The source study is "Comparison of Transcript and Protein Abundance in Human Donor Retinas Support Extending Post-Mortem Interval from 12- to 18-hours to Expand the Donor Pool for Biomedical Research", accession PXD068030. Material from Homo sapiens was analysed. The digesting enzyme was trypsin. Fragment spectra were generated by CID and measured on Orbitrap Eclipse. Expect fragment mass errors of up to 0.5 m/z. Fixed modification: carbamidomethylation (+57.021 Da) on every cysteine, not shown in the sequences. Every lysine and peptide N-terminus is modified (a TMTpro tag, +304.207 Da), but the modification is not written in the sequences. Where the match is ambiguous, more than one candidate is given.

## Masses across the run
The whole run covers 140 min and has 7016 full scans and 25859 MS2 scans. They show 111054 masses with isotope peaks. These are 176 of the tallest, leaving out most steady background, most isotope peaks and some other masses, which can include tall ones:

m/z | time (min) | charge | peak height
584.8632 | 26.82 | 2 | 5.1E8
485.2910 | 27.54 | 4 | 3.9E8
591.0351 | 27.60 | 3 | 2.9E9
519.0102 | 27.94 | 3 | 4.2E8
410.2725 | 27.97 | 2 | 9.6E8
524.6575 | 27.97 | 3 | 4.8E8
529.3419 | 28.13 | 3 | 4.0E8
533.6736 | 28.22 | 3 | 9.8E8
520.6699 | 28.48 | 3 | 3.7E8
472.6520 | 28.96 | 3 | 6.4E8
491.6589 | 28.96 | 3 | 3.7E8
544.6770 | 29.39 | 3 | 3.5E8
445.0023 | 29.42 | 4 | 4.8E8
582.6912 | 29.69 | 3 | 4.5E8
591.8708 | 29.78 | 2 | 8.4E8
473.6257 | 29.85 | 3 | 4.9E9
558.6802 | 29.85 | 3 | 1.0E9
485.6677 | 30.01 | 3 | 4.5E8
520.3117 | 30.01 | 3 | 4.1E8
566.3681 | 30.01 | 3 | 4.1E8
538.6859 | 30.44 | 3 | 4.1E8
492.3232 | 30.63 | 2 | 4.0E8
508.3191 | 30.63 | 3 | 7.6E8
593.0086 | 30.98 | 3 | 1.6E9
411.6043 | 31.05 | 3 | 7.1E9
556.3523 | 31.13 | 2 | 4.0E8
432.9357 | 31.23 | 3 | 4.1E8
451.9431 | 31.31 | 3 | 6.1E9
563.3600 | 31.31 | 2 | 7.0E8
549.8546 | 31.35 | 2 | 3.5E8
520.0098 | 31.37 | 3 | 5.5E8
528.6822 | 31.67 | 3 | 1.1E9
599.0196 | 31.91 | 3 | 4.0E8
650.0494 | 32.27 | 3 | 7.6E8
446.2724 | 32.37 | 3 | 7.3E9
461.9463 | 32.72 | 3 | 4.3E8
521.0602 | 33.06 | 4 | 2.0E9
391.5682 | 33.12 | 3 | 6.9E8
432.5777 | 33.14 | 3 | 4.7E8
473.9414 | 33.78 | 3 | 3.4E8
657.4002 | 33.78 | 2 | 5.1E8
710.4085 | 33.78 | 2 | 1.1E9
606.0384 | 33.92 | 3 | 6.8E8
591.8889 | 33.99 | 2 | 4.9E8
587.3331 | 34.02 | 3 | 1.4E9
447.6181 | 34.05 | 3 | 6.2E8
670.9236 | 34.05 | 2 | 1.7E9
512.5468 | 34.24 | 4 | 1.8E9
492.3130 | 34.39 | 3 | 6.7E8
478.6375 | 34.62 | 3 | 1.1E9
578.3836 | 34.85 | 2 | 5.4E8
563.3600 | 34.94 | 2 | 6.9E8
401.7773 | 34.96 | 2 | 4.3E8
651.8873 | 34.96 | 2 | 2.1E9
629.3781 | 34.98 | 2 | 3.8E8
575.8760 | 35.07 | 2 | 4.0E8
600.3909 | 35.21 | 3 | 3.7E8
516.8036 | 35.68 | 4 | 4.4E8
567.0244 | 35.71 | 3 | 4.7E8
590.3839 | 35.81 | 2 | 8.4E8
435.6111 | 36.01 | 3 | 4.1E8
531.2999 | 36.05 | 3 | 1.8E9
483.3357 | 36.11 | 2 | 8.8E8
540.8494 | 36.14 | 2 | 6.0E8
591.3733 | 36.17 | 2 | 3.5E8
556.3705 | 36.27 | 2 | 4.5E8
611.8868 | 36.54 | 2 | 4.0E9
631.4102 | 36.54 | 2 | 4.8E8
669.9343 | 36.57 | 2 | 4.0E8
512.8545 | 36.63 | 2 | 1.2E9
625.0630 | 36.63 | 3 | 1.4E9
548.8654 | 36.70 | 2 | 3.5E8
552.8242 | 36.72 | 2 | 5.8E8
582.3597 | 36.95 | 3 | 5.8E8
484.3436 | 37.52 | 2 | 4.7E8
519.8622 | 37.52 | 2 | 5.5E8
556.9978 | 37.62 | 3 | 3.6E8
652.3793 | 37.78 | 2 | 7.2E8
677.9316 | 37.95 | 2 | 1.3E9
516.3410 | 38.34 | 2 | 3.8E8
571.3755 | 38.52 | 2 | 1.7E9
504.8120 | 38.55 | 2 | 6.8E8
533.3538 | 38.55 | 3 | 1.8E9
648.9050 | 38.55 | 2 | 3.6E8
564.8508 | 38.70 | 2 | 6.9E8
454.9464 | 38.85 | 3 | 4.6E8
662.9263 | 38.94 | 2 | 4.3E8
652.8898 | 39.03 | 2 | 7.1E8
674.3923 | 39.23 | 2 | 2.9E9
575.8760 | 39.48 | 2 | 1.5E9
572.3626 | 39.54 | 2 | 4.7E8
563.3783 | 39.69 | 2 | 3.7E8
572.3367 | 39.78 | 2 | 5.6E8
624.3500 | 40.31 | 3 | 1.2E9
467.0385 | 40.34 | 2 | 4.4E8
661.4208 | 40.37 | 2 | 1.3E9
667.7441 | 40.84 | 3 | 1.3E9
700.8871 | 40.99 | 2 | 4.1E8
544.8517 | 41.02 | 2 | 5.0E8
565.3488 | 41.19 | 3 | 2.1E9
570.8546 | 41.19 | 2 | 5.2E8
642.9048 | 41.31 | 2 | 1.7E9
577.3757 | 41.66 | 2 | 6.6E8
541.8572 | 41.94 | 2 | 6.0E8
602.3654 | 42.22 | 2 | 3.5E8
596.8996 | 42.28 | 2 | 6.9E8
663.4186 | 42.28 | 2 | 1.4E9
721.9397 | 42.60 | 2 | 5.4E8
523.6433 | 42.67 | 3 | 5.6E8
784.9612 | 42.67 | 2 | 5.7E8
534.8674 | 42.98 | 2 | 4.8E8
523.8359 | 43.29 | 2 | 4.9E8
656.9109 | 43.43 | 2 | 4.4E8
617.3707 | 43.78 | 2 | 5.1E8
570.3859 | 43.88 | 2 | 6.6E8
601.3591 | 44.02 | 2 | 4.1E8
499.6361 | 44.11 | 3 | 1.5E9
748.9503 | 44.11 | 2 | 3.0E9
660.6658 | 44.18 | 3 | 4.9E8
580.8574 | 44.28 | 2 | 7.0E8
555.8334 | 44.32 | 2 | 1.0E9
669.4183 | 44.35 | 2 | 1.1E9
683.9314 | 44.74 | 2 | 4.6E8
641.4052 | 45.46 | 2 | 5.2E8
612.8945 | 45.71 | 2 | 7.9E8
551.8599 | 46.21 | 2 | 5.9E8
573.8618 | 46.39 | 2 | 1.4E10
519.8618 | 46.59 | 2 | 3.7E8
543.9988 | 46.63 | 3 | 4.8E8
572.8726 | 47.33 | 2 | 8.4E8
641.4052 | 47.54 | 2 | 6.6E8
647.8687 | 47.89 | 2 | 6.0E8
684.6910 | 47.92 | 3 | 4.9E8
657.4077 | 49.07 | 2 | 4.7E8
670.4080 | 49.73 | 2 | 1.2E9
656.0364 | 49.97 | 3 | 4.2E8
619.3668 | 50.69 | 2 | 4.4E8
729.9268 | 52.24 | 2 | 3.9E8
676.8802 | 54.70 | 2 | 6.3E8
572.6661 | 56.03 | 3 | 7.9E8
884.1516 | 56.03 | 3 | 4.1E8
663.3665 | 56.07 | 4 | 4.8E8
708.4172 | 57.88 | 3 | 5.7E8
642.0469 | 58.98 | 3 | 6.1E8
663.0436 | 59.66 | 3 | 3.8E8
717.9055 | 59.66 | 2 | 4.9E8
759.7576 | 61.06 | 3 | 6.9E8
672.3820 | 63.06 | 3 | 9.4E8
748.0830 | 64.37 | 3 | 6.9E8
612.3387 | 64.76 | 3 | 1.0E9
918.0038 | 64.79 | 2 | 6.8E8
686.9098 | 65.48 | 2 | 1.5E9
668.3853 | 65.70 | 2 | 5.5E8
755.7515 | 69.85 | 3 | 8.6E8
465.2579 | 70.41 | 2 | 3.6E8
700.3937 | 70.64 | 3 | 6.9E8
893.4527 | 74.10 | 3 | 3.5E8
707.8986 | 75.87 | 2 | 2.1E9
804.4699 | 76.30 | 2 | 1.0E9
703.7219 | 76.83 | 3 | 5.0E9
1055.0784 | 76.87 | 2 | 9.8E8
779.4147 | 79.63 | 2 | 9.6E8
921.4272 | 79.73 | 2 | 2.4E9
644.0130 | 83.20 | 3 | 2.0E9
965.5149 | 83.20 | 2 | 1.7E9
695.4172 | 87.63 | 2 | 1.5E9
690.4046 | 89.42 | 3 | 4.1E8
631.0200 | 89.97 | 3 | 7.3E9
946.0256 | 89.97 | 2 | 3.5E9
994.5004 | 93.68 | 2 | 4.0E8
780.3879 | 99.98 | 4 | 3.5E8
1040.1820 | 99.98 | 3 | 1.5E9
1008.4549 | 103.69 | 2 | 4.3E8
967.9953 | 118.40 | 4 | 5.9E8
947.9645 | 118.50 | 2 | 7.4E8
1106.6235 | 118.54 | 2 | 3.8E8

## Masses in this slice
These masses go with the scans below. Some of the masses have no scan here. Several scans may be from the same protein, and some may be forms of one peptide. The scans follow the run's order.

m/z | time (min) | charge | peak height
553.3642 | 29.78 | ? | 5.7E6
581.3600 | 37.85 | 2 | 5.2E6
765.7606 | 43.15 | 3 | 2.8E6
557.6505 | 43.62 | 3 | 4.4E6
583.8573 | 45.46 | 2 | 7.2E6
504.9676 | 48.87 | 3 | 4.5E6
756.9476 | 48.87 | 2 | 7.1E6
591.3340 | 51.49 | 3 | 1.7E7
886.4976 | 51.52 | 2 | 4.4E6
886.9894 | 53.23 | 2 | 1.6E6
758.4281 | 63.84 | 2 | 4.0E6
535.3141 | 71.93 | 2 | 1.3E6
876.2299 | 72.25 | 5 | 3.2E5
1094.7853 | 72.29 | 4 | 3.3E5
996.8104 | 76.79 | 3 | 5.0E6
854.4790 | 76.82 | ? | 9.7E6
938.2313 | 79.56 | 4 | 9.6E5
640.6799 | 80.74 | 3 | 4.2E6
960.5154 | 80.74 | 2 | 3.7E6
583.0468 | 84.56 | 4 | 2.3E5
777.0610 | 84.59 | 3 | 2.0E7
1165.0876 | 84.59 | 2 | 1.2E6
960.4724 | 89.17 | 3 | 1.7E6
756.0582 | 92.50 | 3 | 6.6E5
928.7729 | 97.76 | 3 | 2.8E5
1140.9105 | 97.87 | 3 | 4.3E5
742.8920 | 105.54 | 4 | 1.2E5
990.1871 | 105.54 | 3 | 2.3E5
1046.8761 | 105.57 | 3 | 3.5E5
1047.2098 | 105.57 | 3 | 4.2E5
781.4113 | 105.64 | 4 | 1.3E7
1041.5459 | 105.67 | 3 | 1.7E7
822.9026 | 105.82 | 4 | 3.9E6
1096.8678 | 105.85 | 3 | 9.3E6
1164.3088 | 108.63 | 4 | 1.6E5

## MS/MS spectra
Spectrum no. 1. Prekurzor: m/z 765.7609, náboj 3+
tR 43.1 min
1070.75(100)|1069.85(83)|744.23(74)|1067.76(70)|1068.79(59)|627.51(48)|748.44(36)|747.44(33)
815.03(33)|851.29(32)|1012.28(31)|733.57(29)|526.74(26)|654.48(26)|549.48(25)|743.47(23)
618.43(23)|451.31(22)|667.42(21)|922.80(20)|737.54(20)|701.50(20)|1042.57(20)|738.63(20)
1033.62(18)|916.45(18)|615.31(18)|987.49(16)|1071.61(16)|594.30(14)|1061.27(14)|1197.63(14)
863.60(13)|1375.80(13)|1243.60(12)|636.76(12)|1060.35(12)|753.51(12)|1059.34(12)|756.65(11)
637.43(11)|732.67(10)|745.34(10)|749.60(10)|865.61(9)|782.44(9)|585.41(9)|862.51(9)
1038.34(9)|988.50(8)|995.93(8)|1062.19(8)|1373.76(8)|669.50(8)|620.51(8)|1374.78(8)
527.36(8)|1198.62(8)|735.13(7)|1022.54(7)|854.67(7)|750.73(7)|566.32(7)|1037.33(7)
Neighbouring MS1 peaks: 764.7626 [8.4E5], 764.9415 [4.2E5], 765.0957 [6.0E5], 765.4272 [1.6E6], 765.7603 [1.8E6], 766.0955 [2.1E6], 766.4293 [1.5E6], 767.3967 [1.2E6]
Best candidate: KSIDSNPYDTDK
Probability correct: 0.99
Fragment ions: 451.31 -> y1 | 566.32 -> y2 | 667.42 -> y3 | 782.44 -> y4 | 1042.57 -> y6 | 1243.60 -> y8 | 737.54 -> b1 | 627.51 -> b6++ | 815.03 -> b9++ | 865.61 -> b10++ | 618.43 -> b6-H2O++ | 748.44 -> b8-H2O++

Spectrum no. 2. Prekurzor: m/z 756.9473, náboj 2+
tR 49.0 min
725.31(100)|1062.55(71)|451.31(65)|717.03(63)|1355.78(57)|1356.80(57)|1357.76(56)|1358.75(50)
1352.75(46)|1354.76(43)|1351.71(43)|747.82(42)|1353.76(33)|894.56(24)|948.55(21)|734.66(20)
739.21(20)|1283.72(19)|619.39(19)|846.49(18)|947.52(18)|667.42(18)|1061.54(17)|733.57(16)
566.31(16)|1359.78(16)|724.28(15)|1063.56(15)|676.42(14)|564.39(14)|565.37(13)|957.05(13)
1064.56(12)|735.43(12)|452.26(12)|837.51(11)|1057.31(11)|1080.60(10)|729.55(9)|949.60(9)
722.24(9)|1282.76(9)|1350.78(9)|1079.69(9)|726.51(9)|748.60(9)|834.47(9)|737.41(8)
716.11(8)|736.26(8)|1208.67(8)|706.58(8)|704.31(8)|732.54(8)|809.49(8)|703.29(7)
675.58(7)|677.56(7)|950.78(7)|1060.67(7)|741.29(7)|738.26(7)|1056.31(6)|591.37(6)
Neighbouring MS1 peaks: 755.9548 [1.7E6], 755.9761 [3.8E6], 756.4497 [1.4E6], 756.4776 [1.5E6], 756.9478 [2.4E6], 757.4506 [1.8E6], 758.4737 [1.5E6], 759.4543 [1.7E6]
Best candidate: GSGLGGLTDK
Probability correct: 0.99
Fragment ions: 451.31 -> y1 | 566.31 -> y2 | 667.42 -> y3 | 837.51 -> y5 | 894.56 -> y6 | 619.39 -> b4 | 676.42 -> b5 | 846.49 -> b7 | 947.52 -> b8 | 1062.55 -> b9 | 591.37 -> a4 | 747.82 -> prec-H2O++ | 452.26 -> y1 isotope | 677.56 -> b5 isotope | 1063.56 -> b9 isotope

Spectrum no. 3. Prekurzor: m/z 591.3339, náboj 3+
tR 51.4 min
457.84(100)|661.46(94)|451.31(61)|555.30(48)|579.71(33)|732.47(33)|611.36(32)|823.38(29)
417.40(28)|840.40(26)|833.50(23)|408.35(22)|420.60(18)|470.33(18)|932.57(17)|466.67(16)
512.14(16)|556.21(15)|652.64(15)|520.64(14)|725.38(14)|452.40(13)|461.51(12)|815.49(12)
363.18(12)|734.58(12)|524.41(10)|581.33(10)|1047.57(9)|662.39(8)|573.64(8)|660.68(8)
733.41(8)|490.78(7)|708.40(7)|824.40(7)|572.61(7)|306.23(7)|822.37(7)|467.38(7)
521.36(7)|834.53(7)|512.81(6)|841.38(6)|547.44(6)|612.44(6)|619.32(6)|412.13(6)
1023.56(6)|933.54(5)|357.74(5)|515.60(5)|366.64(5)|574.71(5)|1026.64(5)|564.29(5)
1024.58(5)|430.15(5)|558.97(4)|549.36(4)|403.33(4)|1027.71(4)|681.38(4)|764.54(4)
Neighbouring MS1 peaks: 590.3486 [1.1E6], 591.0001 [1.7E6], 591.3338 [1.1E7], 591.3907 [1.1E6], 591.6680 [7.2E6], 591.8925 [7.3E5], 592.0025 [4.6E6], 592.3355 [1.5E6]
Best candidate: INSITVDNCK
Probability correct: 0.99
Fragment ions: 451.31 -> y1 | 611.36 -> y2 | 306.23 -> y2++ | 725.38 -> y3 | 363.18 -> y3++ | 840.40 -> y4 | 470.33 -> y5++ | 520.64 -> y6++ | 619.32 -> b3 | 732.47 -> b4 | 833.50 -> b5 | 417.40 -> b5++ | 932.57 -> b6 | 466.67 -> b6++ | 1047.57 -> b7 | 524.41 -> b7++ | 581.33 -> b8++ | 661.46 -> b9++ | 708.40 -> y3-NH3 | 822.37 -> y4-H2O | 823.38 -> y4-NH3 | 815.49 -> b5-H2O | 408.35 -> b5-H2O++ | 457.84 -> b6-H2O++ | 452.40 -> y1 isotope | 612.44 -> y2 isotope | 733.41 -> b4 isotope | 824.40 -> y4-NH3 isotope | 834.53 -> b5 isotope | 841.38 -> y4 isotope | 933.54 -> b6 isotope

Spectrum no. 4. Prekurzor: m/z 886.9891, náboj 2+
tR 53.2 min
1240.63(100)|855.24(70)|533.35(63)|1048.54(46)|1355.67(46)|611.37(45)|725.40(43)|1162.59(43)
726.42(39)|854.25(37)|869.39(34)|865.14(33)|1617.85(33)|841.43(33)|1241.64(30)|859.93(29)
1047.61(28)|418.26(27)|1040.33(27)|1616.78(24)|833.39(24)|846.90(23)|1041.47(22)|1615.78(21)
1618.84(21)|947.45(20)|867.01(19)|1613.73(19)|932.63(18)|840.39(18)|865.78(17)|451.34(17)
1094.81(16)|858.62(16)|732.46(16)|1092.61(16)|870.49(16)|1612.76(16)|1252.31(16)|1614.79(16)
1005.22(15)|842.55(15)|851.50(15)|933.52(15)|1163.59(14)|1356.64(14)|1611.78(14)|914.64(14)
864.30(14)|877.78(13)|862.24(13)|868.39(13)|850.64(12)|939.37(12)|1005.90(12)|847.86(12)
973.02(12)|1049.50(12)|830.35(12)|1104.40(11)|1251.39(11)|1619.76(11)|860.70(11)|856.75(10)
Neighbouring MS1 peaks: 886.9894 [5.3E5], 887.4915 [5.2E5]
Compared with scan 3, the neutral mass is about 0.98 Da heavier. Shared peaks include that scan's b4, b5, b6, b7, y1 and y2.
Best candidate: INSITVDN(+0.98)CK
Probability correct: 0.80
Lower-ranked matches: IN(+0.98)SITVDNCK - 0.15
The doubt is over which residue is modified.
Fragment ions, taking the likeliest candidate: 451.34 -> y1 | 611.37 -> y2 | 726.42 -> y3 | 841.43 -> y4 | 1041.47 -> y6 | 1241.64 -> y8 | 1355.67 -> y9 | 418.26 -> b1 | 732.46 -> b4 | 833.39 -> b5 | 932.63 -> b6 | 1047.61 -> b7 | 1162.59 -> b8 | 914.64 -> b6-H2O | 842.55 -> y4 isotope | 1163.59 -> b8 isotope | 1356.64 -> y9 isotope

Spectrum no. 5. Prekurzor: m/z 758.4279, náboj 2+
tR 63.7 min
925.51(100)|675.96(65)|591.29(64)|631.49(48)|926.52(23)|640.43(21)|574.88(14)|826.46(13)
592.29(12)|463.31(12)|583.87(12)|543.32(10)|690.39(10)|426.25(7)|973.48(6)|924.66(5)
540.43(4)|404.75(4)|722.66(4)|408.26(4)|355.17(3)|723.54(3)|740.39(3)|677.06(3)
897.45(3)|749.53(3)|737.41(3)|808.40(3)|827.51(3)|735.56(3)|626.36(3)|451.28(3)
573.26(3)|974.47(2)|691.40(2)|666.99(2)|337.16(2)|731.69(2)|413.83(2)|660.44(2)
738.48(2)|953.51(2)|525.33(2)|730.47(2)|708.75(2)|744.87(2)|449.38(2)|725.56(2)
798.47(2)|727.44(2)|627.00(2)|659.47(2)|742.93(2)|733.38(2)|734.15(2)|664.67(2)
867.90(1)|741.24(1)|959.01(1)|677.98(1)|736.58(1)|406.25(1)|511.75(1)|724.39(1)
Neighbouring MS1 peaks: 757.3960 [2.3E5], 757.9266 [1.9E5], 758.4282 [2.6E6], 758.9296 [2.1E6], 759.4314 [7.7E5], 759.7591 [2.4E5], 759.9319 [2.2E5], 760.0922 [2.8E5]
Best candidate: THPSVVPGSIAF
Probability correct: 0.99
Fragment ions: 591.29 -> y6 | 690.39 -> y7 | 973.48 -> y10 | 543.32 -> b2 | 640.43 -> b3 | 826.46 -> b5 | 925.51 -> b6 | 463.31 -> b6++ | 583.87 -> b9++ | 675.96 -> b11++ | 573.26 -> y6-H2O | 808.40 -> b5-H2O | 574.88 -> b9-H2O++ | 631.49 -> b10-H2O++ | 749.53 -> prec-H2O++ | 592.29 -> y6 isotope | 691.40 -> y7 isotope | 827.51 -> b5 isotope | 926.52 -> b6 isotope | 974.47 -> y10 isotope

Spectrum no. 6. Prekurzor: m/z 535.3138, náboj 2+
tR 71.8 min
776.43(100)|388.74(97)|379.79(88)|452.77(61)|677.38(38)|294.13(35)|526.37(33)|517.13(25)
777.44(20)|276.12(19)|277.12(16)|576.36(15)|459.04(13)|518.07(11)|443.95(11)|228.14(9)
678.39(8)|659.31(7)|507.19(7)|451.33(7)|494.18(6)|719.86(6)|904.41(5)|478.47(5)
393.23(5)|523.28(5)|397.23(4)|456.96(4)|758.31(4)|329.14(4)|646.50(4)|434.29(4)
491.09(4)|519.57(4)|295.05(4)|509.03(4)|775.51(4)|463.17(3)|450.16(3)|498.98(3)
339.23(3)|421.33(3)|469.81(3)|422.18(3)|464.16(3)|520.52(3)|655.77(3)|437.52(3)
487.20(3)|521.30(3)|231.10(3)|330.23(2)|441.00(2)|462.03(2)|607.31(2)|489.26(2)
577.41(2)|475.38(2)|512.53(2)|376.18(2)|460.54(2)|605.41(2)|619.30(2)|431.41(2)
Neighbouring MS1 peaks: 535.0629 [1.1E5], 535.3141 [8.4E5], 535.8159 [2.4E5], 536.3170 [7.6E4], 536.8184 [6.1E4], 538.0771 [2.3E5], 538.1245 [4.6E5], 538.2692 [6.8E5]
Best candidate: SALTVQF
Probability correct: 0.99
Fragment ions: 294.13 -> y2 | 393.23 -> y3 | 494.18 -> y4 | 607.31 -> y5 | 463.17 -> b2 | 576.36 -> b3 | 677.38 -> b4 | 776.43 -> b5 | 276.12 -> y2-H2O | 376.18 -> y3-NH3 | 659.31 -> b4-H2O | 526.37 -> prec-H2O++ | 577.41 -> b3 isotope | 777.44 -> b5 isotope

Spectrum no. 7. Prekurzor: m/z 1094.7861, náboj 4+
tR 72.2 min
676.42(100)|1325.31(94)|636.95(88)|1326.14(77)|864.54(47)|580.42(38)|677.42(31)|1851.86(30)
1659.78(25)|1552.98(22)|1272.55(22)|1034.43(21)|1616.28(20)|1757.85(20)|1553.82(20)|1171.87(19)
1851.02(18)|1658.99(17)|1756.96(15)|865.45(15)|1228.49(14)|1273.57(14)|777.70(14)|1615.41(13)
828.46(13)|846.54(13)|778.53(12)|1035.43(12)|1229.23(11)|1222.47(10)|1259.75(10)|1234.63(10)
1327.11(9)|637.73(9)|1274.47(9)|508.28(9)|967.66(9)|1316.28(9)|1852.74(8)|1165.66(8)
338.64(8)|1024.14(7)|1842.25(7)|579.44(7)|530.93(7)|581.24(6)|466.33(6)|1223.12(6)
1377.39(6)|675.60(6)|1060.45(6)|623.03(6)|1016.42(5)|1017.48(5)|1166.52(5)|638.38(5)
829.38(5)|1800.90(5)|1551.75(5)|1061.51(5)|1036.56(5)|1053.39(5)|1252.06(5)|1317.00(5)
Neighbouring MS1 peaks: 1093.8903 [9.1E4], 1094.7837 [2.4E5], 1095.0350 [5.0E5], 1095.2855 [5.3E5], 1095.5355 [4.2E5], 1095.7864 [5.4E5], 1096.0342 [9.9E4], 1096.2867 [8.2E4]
Best candidate: THLCDVEIPGQGPMCESNSTMPGPSLESPVSTPAGK
Probability correct: 0.90
Fragment ions: 508.28 -> y2 | 579.44 -> y3 | 676.42 -> y4 | 338.64 -> y4++ | 864.54 -> y6 | 1060.45 -> y8 | 530.93 -> y8++ | 1024.14 -> y18++ | 1552.98 -> y28++ | 466.33 -> b5++ | 580.42 -> b7++ | 1272.55 -> b8 | 636.95 -> b8++ | 1165.66 -> b18++ | 1325.31 -> b21++ | 1615.41 -> b27++ | 1658.99 -> b28++ | 1756.96 -> b30++ | 1851.02 -> b32++ | 846.54 -> y6-H2O | 1851.86 -> y33-H2O++ | 638.38 -> b3-H2O | 1316.28 -> b21-H2O++ | 777.70 -> y5 or b11++ | 1259.75 -> b20++ or y10-NH3 | 677.42 -> y4 isotope | 865.45 -> y6 isotope | 1273.57 -> b8 isotope

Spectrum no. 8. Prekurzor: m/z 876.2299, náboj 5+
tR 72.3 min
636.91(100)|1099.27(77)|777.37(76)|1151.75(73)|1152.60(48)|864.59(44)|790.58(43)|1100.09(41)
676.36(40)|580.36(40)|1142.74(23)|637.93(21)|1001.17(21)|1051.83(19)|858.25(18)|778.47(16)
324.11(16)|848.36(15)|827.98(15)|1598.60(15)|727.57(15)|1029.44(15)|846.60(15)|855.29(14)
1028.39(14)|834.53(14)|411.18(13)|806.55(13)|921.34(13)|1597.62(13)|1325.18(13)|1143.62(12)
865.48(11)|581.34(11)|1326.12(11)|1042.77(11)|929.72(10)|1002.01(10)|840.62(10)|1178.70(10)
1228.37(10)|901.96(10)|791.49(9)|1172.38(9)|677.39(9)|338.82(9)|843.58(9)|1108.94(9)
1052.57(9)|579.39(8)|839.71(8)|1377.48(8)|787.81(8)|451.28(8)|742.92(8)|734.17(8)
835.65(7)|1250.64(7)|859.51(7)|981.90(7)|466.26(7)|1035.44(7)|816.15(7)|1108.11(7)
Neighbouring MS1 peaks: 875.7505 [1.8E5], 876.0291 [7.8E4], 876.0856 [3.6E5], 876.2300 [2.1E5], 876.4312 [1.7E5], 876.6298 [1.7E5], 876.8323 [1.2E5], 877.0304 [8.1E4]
Best candidate: THLCDVEIPGQGPMCESNSTMPGPSLESPVSTPAGK selected as M+1
Probability correct: 0.85
Fragment ions: 451.28 -> y1 | 579.39 -> y3 | 676.36 -> y4 | 338.82 -> y4++ | 777.37 -> y5 | 864.59 -> y6 | 787.81 -> y13++ | 466.26 -> b5++ | 580.36 -> b7++ | 636.91 -> b8++ | 806.55 -> b12++ | 1108.94 -> b17++ | 1325.18 -> b21++ | 1250.64 -> b20-H2O++ | 677.39 -> y4 isotope | 778.47 -> y5 isotope | 865.48 -> y6 isotope

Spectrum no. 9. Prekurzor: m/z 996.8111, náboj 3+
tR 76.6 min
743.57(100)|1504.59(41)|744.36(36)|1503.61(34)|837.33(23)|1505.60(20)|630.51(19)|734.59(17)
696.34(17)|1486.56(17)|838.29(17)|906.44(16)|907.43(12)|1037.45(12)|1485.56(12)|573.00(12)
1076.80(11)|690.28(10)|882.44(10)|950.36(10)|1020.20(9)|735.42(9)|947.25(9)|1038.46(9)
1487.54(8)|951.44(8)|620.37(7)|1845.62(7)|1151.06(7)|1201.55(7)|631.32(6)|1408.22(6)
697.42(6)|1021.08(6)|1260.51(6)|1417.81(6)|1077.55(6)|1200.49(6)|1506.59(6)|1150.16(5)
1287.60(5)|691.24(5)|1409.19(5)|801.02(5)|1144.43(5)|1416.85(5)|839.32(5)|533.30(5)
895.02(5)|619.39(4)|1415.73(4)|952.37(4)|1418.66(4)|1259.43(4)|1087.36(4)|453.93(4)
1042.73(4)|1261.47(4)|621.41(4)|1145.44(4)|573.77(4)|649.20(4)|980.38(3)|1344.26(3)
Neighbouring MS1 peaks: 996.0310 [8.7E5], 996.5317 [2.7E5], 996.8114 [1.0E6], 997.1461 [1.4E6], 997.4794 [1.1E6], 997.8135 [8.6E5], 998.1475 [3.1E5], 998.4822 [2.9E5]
Best candidate: VEYPIMYSTDPEN(+0.98)GHIFNCIQR
Probability correct: 0.95
Fragment ions: 690.28 -> y5 | 837.33 -> y6 | 950.36 -> y7 | 1087.36 -> y8 | 1144.43 -> y9 | 573.00 -> y9++ | 1259.43 -> y10 | 630.51 -> y10++ | 1485.56 -> y12 | 743.57 -> y12++ | 895.02 -> y15++ | 533.30 -> b2 | 696.34 -> b3 | 906.44 -> b5 | 1037.45 -> b6 | 1200.49 -> b7 | 1287.60 -> b8 | 1503.61 -> b10 | 1020.20 -> b15++ | 1076.80 -> b16++ | 1150.16 -> b17++ | 691.24 -> y5 isotope | 697.42 -> b3 isotope | 1038.46 -> b6 isotope | 1145.44 -> y9 isotope

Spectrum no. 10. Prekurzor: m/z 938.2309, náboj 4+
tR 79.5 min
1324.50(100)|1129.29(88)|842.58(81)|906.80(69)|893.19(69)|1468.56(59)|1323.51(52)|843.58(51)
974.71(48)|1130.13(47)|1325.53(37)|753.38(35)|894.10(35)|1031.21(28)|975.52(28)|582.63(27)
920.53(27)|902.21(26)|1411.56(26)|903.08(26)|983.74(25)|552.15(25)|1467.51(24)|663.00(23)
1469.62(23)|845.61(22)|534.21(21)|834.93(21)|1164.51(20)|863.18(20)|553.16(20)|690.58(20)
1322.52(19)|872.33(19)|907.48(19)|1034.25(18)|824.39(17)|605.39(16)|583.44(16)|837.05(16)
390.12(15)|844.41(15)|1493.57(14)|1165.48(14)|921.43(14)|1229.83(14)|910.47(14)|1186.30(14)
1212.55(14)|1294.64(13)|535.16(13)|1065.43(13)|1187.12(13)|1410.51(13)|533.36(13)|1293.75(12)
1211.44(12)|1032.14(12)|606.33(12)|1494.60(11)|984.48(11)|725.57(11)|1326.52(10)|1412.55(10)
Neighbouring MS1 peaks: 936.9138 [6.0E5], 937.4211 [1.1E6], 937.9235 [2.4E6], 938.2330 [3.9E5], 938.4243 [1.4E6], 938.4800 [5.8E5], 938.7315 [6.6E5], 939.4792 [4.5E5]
Best candidate: SNVVDDMVQSNPVLYTPGEEPDHCVVIK
Probability correct: 0.90
Fragment ions: 842.58 -> y12++ | 974.71 -> y14++ | 1031.21 -> y15++ | 1129.29 -> y17++ | 753.38 -> y17+++ | 1186.30 -> y18++ | 1229.83 -> y19++ | 1293.75 -> y20++ | 605.39 -> b3 | 1065.43 -> b7 | 1164.51 -> b8 | 1493.57 -> b11 | 902.21 -> b14++ | 983.74 -> b15++ | 1034.25 -> b16++ | 893.19 -> b14-H2O++ or y13++ | 1165.48 -> b8 isotope

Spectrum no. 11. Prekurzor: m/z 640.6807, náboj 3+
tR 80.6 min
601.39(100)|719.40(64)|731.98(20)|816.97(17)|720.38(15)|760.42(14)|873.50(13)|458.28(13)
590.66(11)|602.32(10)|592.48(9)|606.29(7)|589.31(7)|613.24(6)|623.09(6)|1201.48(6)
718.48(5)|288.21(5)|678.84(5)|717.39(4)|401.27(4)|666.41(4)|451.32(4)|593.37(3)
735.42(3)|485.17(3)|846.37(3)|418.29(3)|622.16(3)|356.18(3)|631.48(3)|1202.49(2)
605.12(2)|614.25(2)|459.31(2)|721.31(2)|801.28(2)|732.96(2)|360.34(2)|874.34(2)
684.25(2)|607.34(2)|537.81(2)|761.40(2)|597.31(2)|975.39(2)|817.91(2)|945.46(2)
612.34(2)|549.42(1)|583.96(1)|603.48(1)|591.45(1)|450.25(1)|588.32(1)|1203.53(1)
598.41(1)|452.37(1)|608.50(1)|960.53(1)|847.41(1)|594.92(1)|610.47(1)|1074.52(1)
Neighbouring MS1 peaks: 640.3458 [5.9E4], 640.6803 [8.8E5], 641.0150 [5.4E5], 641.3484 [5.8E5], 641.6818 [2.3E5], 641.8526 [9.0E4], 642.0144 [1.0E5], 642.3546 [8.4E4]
Best candidate: IMGIPEEEQMGLLR
Probability correct: 0.99
Fragment ions: 288.21 -> y2 | 401.27 -> y3 | 458.28 -> y4 | 589.31 -> y5 | 717.39 -> y6 | 846.37 -> y7 | 1201.48 -> y10 | 601.39 -> y10++ | 418.29 -> b1 | 606.29 -> b3 | 719.40 -> b4 | 1074.52 -> b7 | 666.41 -> b9++ | 731.98 -> b10++ | 760.42 -> b11++ | 816.97 -> b12++ | 873.50 -> b13++ | 592.48 -> y10-H2O++ | 459.31 -> y4 isotope | 607.34 -> b3 isotope | 720.38 -> b4 isotope | 847.41 -> y7 isotope | 1202.49 -> y10 isotope

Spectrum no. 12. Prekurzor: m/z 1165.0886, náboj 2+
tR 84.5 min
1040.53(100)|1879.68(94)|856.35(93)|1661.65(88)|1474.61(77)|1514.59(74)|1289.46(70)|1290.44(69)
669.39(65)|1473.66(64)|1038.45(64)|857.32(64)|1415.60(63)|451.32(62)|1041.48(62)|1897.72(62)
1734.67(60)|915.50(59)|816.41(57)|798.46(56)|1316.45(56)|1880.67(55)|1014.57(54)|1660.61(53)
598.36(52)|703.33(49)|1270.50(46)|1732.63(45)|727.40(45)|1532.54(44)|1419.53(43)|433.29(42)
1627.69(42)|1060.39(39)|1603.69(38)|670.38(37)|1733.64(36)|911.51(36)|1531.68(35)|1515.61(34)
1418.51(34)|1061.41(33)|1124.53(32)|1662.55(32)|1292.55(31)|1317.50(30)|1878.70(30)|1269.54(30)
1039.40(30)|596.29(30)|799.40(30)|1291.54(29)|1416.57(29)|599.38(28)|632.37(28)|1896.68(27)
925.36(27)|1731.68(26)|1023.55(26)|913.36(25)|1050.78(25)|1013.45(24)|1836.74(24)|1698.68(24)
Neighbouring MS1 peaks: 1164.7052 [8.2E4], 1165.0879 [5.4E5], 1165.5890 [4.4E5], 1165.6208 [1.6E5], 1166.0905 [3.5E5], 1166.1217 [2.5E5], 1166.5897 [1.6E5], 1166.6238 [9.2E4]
Best candidate: QYMEGFNDELEAFK
Probability correct: 0.99
Fragment ions: 451.32 -> y1 | 598.36 -> y2 | 669.39 -> y3 | 798.46 -> y4 | 911.51 -> y5 | 1040.53 -> y6 | 1269.54 -> y8 | 1473.66 -> y10 | 1896.68 -> y13 | 596.29 -> b2 | 727.40 -> b3 | 856.35 -> b4 | 913.36 -> b5 | 1060.39 -> b6 | 1289.46 -> b8 | 1418.51 -> b9 | 1531.68 -> b10 | 1660.61 -> b11 | 1731.68 -> b12 | 1878.70 -> b13 | 1023.55 -> y6-NH3 | 433.29 -> b1 or y1-H2O | 670.38 -> y3 isotope | 799.40 -> y4 isotope | 857.32 -> b4 isotope | 1041.48 -> y6 isotope | 1061.41 -> b6 isotope | 1290.44 -> b8 isotope

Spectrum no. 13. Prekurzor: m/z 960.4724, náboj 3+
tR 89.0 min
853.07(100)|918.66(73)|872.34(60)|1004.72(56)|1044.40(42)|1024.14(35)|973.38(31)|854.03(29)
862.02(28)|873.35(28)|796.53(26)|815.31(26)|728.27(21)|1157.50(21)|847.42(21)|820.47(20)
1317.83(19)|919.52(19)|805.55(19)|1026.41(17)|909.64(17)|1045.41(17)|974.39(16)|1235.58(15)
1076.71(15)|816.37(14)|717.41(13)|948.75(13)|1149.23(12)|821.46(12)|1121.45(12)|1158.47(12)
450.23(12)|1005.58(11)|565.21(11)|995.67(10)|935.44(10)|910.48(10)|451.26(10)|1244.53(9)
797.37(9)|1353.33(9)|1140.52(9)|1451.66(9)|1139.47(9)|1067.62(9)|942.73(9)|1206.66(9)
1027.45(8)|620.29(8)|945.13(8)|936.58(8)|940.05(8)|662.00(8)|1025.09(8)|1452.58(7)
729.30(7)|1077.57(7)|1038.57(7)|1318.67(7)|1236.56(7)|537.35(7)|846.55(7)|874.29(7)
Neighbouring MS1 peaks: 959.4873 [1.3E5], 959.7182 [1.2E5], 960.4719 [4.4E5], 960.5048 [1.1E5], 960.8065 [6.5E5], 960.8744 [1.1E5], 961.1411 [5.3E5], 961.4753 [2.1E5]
Best candidate: DVTSLDWNSEGTLLATGSYDGFAR
Probability correct: 0.99
Fragment ions: 450.23 -> y4 | 565.21 -> y5 | 728.27 -> y6 | 815.31 -> y7 | 872.34 -> y8 | 973.38 -> y9 | 1044.40 -> y10 | 1157.50 -> y11 | 620.29 -> b3 | 820.47 -> b5 | 935.44 -> b6 | 1235.58 -> b8 | 662.00 -> b9++ | 1451.66 -> b10 | 805.55 -> b12++ | 862.02 -> b13++ | 918.66 -> b14++ | 1004.72 -> b16++ | 1076.71 -> b18++ | 1244.53 -> b21++ | 1317.83 -> b22++ | 1353.33 -> b23++ | 1026.41 -> y10-H2O | 1139.47 -> y11-H2O | 1140.52 -> y11-NH3 | 796.53 -> b12-H2O++ | 853.07 -> b13-H2O++ | 909.64 -> b14-H2O++ | 945.13 -> b15-H2O++ | 995.67 -> b16-H2O++ | 1024.14 -> b17-H2O++ | 1067.62 -> b18-H2O++ | 1149.23 -> b19-H2O++ | 1206.66 -> b20-H2O++ | 1121.45 -> b7 or y21-H2O++ | 729.30 -> y6 isotope | 816.37 -> y7 isotope | 821.46 -> b5 isotope | 873.35 -> y8 isotope | 974.39 -> y9 isotope | 1027.45 -> y10-H2O isotope | 1045.41 -> y10 isotope | 1158.47 -> y11 isotope | 1236.56 -> b8 isotope | 1452.58 -> b10 isotope

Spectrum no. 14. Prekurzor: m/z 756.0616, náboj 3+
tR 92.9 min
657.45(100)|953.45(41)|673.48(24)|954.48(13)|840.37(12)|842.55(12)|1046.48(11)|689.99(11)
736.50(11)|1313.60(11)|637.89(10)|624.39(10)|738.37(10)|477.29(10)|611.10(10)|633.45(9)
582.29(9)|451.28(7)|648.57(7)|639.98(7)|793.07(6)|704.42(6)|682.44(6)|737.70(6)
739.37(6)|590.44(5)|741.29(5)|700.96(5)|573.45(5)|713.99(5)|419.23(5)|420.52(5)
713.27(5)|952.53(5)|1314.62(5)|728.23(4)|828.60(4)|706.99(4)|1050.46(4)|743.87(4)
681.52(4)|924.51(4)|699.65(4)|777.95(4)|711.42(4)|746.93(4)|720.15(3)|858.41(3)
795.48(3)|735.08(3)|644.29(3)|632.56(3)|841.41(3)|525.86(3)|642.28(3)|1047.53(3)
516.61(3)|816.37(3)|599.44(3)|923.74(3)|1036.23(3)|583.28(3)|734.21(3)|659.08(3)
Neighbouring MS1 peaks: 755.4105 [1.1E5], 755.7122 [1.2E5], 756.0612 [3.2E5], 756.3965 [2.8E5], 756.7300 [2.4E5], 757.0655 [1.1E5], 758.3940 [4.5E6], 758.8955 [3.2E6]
Best candidate: FCEVIPGLN(+0.98)DTAENLLR
Probability correct: 0.65
Lower-ranked matches: FCEVIPGLNDTAEN(+0.98)LLR - 0.10
The doubt is over which residue is modified.
Fragment ions, taking the likeliest candidate: 644.29 -> y5 | 816.37 -> y7 | 1313.60 -> y12 | 657.45 -> y12++ | 713.99 -> y13++ | 741.29 -> b3 | 840.37 -> b4 | 953.45 -> b5 | 477.29 -> b5++ | 1050.46 -> b6 | 611.10 -> b8++ | 713.27 -> a3 | 1046.48 -> y9 or b16++ | 841.41 -> b4 isotope | 954.48 -> b5 isotope | 1314.62 -> y12 isotope

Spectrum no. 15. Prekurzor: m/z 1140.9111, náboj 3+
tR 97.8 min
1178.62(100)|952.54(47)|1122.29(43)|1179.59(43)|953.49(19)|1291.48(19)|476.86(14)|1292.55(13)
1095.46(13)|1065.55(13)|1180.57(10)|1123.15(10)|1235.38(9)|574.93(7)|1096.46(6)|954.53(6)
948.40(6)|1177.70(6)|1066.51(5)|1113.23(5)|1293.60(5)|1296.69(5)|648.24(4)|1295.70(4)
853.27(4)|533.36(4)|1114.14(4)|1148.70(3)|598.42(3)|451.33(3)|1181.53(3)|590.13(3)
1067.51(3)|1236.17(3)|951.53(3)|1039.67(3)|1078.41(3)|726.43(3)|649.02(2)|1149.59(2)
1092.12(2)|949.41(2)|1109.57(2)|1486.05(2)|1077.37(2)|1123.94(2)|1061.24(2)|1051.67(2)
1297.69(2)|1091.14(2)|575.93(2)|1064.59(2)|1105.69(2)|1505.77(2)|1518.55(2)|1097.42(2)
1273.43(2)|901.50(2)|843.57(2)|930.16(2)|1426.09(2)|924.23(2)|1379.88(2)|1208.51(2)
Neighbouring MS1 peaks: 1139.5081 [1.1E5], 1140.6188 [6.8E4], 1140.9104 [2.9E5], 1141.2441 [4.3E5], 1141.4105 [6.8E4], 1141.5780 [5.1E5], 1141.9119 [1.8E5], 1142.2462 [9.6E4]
Best candidate: SSEMNVLIPTEGGDFN(+0.98)EFPVPEQFK
Probability correct: 0.80
Fragment ions: 451.33 -> y1 | 598.42 -> y2 | 726.43 -> y3 | 952.54 -> y5 | 1051.67 -> y6 | 1148.70 -> y7 | 574.93 -> y7++ | 1295.70 -> y8 | 1122.29 -> y17++ | 853.27 -> b5 | 1065.55 -> b7 | 1505.77 -> b11 | 476.86 -> y5++ or b6++ | 1178.62 -> b8 or y18++ | 1235.38 -> y19++ or b20++ | 953.49 -> y5 isotope | 1066.51 -> b7 isotope | 1149.59 -> y7 isotope

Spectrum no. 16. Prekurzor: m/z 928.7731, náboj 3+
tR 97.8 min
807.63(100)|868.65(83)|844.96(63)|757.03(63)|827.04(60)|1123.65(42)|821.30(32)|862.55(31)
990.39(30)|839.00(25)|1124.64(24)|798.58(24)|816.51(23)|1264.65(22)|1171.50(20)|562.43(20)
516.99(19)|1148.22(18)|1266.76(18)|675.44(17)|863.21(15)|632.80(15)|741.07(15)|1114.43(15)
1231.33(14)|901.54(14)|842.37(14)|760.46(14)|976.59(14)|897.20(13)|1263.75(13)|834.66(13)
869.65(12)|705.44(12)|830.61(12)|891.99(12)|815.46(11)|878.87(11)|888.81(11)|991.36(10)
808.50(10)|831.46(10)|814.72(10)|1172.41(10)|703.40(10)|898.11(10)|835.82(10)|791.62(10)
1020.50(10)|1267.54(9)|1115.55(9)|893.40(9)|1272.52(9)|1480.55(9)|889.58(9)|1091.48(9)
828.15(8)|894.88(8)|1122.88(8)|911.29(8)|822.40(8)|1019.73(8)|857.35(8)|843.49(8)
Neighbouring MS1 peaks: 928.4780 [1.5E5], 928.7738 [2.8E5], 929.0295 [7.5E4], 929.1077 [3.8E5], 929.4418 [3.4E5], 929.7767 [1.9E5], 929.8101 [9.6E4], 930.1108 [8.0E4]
Best candidate: SPLTICFPEYTGPNTYEDAAAY
Probability correct: 0.90
Fragment ions: 1114.43 -> y10 | 1171.50 -> y11 | 1272.52 -> y12 | 703.40 -> b4 | 816.51 -> b5 | 976.59 -> b6 | 1123.65 -> b7 | 757.03 -> b10++ | 807.63 -> b11++ | 1231.33 -> b19++ | 1266.76 -> b20++ | 827.04 -> b12-H2O++ | 675.44 -> a4 or b9++ | 798.58 -> b5-H2O or b11-H2O++ | 1115.55 -> y10 isotope | 1124.64 -> b7 isotope | 1172.41 -> y11 isotope

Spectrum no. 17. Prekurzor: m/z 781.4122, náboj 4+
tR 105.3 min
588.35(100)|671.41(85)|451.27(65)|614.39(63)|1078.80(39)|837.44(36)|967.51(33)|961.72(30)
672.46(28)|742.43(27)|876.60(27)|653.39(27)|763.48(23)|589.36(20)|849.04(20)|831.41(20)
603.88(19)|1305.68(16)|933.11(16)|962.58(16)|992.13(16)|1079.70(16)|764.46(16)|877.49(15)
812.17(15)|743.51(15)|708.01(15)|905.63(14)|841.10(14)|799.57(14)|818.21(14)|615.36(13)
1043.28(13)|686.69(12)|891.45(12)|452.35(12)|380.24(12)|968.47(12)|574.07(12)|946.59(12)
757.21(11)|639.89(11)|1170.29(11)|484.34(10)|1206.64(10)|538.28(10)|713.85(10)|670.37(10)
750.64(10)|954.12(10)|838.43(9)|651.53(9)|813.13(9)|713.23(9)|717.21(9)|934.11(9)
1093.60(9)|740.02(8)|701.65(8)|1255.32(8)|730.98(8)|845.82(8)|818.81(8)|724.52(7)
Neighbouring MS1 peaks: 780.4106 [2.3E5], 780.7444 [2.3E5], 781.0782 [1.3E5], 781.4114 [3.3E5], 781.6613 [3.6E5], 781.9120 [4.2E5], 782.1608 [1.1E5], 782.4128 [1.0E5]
Best candidate: GPEPGPQPTMEGDVLDTLEALGYK
Probability correct: 0.90
Fragment ions: 451.27 -> y1 | 614.39 -> y2 | 671.41 -> y3 | 763.48 -> y11++ | 1078.80 -> y17++ | 588.35 -> b3 | 742.43 -> b5 | 967.51 -> b7 | 799.57 -> b13++ | 849.04 -> b14++ | 1170.29 -> b20++ | 1255.32 -> b22++ | 653.39 -> y3-H2O | 837.44 -> y5-H2O | 724.52 -> b5-H2O | 954.12 -> b16-H2O++ | 452.35 -> y1 isotope | 589.36 -> b3 isotope | 615.36 -> y2 isotope | 672.46 -> y3 isotope | 743.51 -> b5 isotope | 838.43 -> y5-H2O isotope | 968.47 -> b7 isotope

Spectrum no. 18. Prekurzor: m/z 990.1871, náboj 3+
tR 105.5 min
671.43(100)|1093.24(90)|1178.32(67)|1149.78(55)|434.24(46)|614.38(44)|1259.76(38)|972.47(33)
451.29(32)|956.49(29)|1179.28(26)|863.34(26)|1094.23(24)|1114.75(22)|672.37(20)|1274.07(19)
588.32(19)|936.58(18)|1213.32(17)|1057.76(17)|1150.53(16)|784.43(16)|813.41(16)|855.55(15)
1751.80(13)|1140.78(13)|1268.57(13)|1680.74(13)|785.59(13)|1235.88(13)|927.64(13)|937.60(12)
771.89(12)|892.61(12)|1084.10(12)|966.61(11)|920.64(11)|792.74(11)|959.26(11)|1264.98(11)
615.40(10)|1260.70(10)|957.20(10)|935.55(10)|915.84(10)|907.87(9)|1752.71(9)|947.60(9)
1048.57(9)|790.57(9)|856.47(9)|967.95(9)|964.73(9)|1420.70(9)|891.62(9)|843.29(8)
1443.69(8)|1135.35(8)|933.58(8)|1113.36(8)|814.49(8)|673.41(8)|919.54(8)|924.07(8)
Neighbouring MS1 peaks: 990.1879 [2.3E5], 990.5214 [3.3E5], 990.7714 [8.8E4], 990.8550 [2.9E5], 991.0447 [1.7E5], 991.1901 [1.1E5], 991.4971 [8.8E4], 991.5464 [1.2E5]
Relative to scan 17, the neutral mass is about 154.08 Da lighter. The peaks in common include that scan's y1, y2 and y3. Shifted by that mass, divided by the ion's charge: that scan's b3 to 434.24 (b1 here), b5 to 588.32 (b3 here), b7 to 813.41 (b5 here), b14++ to 771.89 (b12++ here), b20++ to 1093.24 (b18++ here).
Best candidate: EPGPQPTMEGDVLDTLEALGYK
Probability correct: 0.90
Fragment ions: 451.29 -> y1 | 614.38 -> y2 | 671.43 -> y3 | 784.43 -> y4 | 855.55 -> y5 | 1268.57 -> y21++ | 434.24 -> b1 | 588.32 -> b3 | 813.41 -> b5 | 1443.69 -> b11 | 771.89 -> b12++ | 936.58 -> b15++ | 1057.76 -> b17++ | 1093.24 -> b18++ | 1149.78 -> b19++ | 1178.32 -> b20++ | 1259.76 -> b21++ | 966.61 -> y6-H2O | 927.64 -> b15-H2O++ | 1048.57 -> b17-H2O++ | 1084.10 -> b18-H2O++ | 1140.78 -> b19-H2O++ | 615.40 -> y2 isotope | 672.37 -> y3 isotope | 814.49 -> b5 isotope | 856.47 -> y5 isotope

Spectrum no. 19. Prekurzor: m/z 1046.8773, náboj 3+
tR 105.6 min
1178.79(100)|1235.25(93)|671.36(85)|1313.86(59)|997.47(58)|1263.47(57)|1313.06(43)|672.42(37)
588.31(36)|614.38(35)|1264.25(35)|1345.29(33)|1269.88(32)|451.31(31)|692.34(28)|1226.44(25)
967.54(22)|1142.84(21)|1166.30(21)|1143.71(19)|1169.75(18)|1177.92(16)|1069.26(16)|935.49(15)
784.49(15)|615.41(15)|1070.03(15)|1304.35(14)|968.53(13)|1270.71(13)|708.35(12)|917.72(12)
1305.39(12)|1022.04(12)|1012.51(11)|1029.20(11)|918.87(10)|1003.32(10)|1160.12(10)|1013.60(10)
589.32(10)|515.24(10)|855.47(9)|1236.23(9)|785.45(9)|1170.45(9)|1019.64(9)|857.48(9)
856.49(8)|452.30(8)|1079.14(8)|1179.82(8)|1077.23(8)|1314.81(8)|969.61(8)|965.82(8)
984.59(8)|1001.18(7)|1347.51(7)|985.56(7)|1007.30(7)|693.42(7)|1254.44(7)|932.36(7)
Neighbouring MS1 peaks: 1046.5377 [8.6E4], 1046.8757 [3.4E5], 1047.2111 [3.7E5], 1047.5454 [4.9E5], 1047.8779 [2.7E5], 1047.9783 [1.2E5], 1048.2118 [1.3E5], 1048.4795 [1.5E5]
Against scan 17, the neutral mass is about 15.99 Da heavier. Shared peaks include that scan's b3, b7, y1, y2 and y3. Moved by the same mass, divided by the ion's charge: that scan's b20++ to 1177.92, b22++ to 1263.47.
Best candidate: GPEPGPQPTM(+15.99)EGDVLDTLEALGYK
Probability correct: 0.90
Fragment ions: 451.31 -> y1 | 614.38 -> y2 | 671.36 -> y3 | 784.49 -> y4 | 855.47 -> y5 | 984.59 -> y6 | 1313.86 -> y9 | 588.31 -> b3 | 967.54 -> b7 | 1142.84 -> b19++ | 1177.92 -> b20++ | 1263.47 -> b22++ | 1029.20 -> y16-H2O++ | 1012.51 -> b17-H2O++ | 1069.26 -> b18-H2O++ | 452.30 -> y1 isotope | 589.32 -> b3 isotope | 615.41 -> y2 isotope | 672.42 -> y3 isotope | 785.45 -> y4 isotope | 968.53 -> b7 isotope | 1314.81 -> y9 isotope

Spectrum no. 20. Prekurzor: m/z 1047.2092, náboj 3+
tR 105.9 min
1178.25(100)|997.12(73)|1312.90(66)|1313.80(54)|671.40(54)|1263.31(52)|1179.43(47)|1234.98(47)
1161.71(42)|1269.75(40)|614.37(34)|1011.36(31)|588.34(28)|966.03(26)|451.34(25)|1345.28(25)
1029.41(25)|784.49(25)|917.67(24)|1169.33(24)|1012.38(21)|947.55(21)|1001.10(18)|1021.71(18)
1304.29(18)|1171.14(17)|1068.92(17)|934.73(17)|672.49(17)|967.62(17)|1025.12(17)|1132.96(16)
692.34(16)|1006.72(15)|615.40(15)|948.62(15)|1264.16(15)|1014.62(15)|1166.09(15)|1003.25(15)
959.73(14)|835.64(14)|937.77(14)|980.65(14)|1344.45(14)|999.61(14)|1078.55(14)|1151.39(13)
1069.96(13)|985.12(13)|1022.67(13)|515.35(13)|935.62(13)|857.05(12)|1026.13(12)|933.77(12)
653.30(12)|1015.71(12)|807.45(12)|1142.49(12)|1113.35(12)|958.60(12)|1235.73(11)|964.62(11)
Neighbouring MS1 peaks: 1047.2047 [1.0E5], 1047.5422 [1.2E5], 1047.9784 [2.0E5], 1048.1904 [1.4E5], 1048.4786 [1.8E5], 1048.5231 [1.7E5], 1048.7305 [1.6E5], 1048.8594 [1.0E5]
Best candidate: GPEPGPQPTM(+15.99)EGDVLDTLEALGYK selected as M+1
Probability correct: 0.50
Lower-ranked matches: GPEP(+15.99)GPQPTMEGDVLDTLEALGYK selected as M+1 - 0.30; GPEPGPQP(+15.99)TMEGDVLDTLEALGYK selected as M+1 - 0.05
The doubt is over which residue is modified.
Fragment ions, taking the likeliest candidate: 451.34 -> y1 | 614.37 -> y2 | 671.40 -> y3 | 784.49 -> y4 | 588.34 -> b3 | 967.62 -> b7 | 807.45 -> b13++ | 857.05 -> b14++ | 1021.71 -> b17++ | 1142.49 -> b19++ | 1178.25 -> b20++ | 1234.98 -> b21++ | 1263.31 -> b22++ | 615.40 -> y2 isotope | 672.49 -> y3 isotope

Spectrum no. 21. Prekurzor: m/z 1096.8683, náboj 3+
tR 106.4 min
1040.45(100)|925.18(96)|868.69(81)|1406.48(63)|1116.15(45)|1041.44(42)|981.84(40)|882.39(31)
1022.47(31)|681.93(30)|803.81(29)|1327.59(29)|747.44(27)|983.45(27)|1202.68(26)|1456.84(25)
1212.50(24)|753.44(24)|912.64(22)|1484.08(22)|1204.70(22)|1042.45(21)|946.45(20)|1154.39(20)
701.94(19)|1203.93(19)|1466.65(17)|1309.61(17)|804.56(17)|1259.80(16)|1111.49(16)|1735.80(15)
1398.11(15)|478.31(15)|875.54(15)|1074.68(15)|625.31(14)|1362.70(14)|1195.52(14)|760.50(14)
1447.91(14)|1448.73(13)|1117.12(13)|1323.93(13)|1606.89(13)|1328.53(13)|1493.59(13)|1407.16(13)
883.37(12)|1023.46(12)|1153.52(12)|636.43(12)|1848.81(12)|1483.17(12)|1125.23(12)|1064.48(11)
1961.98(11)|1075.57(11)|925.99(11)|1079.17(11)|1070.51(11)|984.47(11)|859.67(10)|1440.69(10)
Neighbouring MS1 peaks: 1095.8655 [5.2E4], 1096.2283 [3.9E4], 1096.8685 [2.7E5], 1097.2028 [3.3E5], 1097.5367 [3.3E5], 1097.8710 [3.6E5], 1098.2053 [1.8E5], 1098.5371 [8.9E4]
Best candidate: QVEVDAQQCMLEILDTAGTEQFTAMR
Probability correct: 0.99
Fragment ions: 478.31 -> y4 | 625.31 -> y5 | 753.44 -> y6 | 882.39 -> y7 | 983.45 -> y8 | 1040.45 -> y9 | 1111.49 -> y10 | 1212.50 -> y11 | 1327.59 -> y12 | 1440.69 -> y13 | 760.50 -> b4 | 875.54 -> b5 | 946.45 -> b6 | 1074.68 -> b7 | 1202.68 -> b8 | 1362.70 -> b9 | 681.93 -> b9++ | 1493.59 -> b10 | 747.44 -> b10++ | 1606.89 -> b11 | 1735.80 -> b12 | 868.69 -> b12++ | 1848.81 -> b13 | 925.18 -> b13++ | 1961.98 -> b14 | 981.84 -> b14++ | 1125.23 -> b17++ | 1153.52 -> b18++ | 1406.48 -> b22++ | 1456.84 -> b23++ | 1022.47 -> y9-H2O | 1309.61 -> y12-H2O | 1116.15 -> b17-H2O++ | 1259.80 -> b20-H2O++ | 1447.91 -> b23-H2O++ | 1483.17 -> b24-H2O++ | 883.37 -> y7 isotope | 984.47 -> y8 isotope | 1041.44 -> y9 isotope | 1075.57 -> b7 isotope | 1328.53 -> y12 isotope

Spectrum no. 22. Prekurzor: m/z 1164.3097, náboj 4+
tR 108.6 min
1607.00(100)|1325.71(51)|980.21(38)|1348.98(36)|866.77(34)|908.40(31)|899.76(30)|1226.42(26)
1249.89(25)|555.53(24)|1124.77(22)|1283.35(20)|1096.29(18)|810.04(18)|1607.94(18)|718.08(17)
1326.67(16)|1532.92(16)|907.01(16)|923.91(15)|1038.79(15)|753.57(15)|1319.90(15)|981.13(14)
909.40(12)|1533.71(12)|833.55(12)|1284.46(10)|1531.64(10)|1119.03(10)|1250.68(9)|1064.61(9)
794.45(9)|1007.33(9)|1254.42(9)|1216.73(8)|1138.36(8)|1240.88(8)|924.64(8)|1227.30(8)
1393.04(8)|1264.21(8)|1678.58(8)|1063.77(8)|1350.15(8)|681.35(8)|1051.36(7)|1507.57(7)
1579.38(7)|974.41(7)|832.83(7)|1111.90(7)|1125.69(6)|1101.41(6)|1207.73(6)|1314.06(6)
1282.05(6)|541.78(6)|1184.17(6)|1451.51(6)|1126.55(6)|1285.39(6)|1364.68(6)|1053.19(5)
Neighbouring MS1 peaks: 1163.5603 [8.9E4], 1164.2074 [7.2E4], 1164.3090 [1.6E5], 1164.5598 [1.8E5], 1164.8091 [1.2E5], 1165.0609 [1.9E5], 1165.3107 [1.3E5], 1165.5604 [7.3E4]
Best candidate: TASIKPEVALLDTQDMENMSDDDGWEFVNLGDQQSF
Probability correct: 0.90
Fragment ions: 681.35 -> y6 | 794.45 -> y7 | 908.40 -> y8 | 1007.33 -> y9 | 555.53 -> b5++ | 718.08 -> b8++ | 753.57 -> b9++ | 810.04 -> b10++ | 866.77 -> b11++ | 1038.79 -> b14++ | 1096.29 -> b15++ | 1226.42 -> b17++ | 1348.98 -> b19++ | 1507.57 -> b22++ | 1451.51 -> y12-H2O | 1283.35 -> b18++ or y11 | 909.40 -> y8 isotope

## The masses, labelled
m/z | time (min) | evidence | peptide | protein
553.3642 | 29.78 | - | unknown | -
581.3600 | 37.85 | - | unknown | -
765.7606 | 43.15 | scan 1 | KSIDSNPYDTDK | NSF
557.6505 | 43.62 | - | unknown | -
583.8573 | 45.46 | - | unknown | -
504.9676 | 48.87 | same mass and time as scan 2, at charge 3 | GSGLGGLTDK | PNP
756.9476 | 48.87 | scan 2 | GSGLGGLTDK | PNP
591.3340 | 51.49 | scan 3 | INSITVDNCK | CAP1
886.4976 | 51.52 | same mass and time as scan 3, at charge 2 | INSITVDNCK | CAP1
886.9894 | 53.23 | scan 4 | INSITVDN(+0.98)CK (site uncertain) | CAP1
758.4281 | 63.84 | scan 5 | THPSVVPGSIAF | NSF
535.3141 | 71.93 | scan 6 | SALTVQF | RAP1B (or a close relative)
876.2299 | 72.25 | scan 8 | THLCDVEIPGQGPMCESNSTMPGPSLESPVSTPAGK selected as M+1 | NIT1
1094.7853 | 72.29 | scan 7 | THLCDVEIPGQGPMCESNSTMPGPSLESPVSTPAGK | NIT1
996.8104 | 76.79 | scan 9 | VEYPIMYSTDPEN(+0.98)GHIFNCIQR | MGST3
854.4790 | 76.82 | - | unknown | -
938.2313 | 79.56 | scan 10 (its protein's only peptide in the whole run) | SNVVDDMVQSNPVLYTPGEEPDHCVVIK | ISYNA1 (rests on one peptide)
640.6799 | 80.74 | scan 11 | IMGIPEEEQMGLLR | MYH9
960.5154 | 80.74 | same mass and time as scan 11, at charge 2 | IMGIPEEEQMGLLR | MYH9
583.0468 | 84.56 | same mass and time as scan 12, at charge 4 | QYMEGFNDELEAFK | CDC37
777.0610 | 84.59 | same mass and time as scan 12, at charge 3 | QYMEGFNDELEAFK | CDC37
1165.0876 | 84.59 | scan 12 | QYMEGFNDELEAFK | CDC37
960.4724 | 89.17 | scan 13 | DVTSLDWNSEGTLLATGSYDGFAR | TBL1XR1
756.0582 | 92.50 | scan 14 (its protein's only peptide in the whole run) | FCEVIPGLN(+0.98)DTAENLLR (uncertain) | ISYNA1, if the peptide is right (rests on one peptide)
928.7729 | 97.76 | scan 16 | SPLTICFPEYTGPNTYEDAAAY | GNAO1
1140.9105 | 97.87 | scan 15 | SSEMNVLIPTEGGDFN(+0.98)EFPVPEQFK (uncertain) | CAP1, if the peptide is right
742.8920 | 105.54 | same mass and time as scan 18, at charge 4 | EPGPQPTMEGDVLDTLEALGYK | FAM98B
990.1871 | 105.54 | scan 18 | EPGPQPTMEGDVLDTLEALGYK | FAM98B
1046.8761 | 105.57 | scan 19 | GPEPGPQPTM(+15.99)EGDVLDTLEALGYK | FAM98B
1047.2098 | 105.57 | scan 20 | GPEPGPQPTM(+15.99)EGDVLDTLEALGYK selected as M+1 (site uncertain) | FAM98B
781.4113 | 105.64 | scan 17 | GPEPGPQPTMEGDVLDTLEALGYK | FAM98B
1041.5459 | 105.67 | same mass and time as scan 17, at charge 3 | GPEPGPQPTMEGDVLDTLEALGYK | FAM98B
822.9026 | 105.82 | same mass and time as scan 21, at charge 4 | QVEVDAQQCMLEILDTAGTEQFTAMR | RAP1B (or a close relative)
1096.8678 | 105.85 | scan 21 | QVEVDAQQCMLEILDTAGTEQFTAMR | RAP1B (or a close relative)
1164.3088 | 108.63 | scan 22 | TASIKPEVALLDTQDMENMSDDDGWEFVNLGDQQSF | IPO5

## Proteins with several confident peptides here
- Scans 1 and 5: 2 peptides of Vesicle-fusing ATPase (NSF, P46459). These scans cover residues 51-62 and 105-116 of its 744 residues.
- Scans 6 and 21: 2 peptides of Ras-related protein Rap-1b (RAP1B, P61224). These scans cover residues 17-23 and 43-68 of its 184 residues. Each could also come from a close relative.
- Scans 17, 18, 19 and 20: 2 peptides of Protein FAM98B (FAM98B, Q52LJ0). These scans cover residues 3-26 of its 433 residues.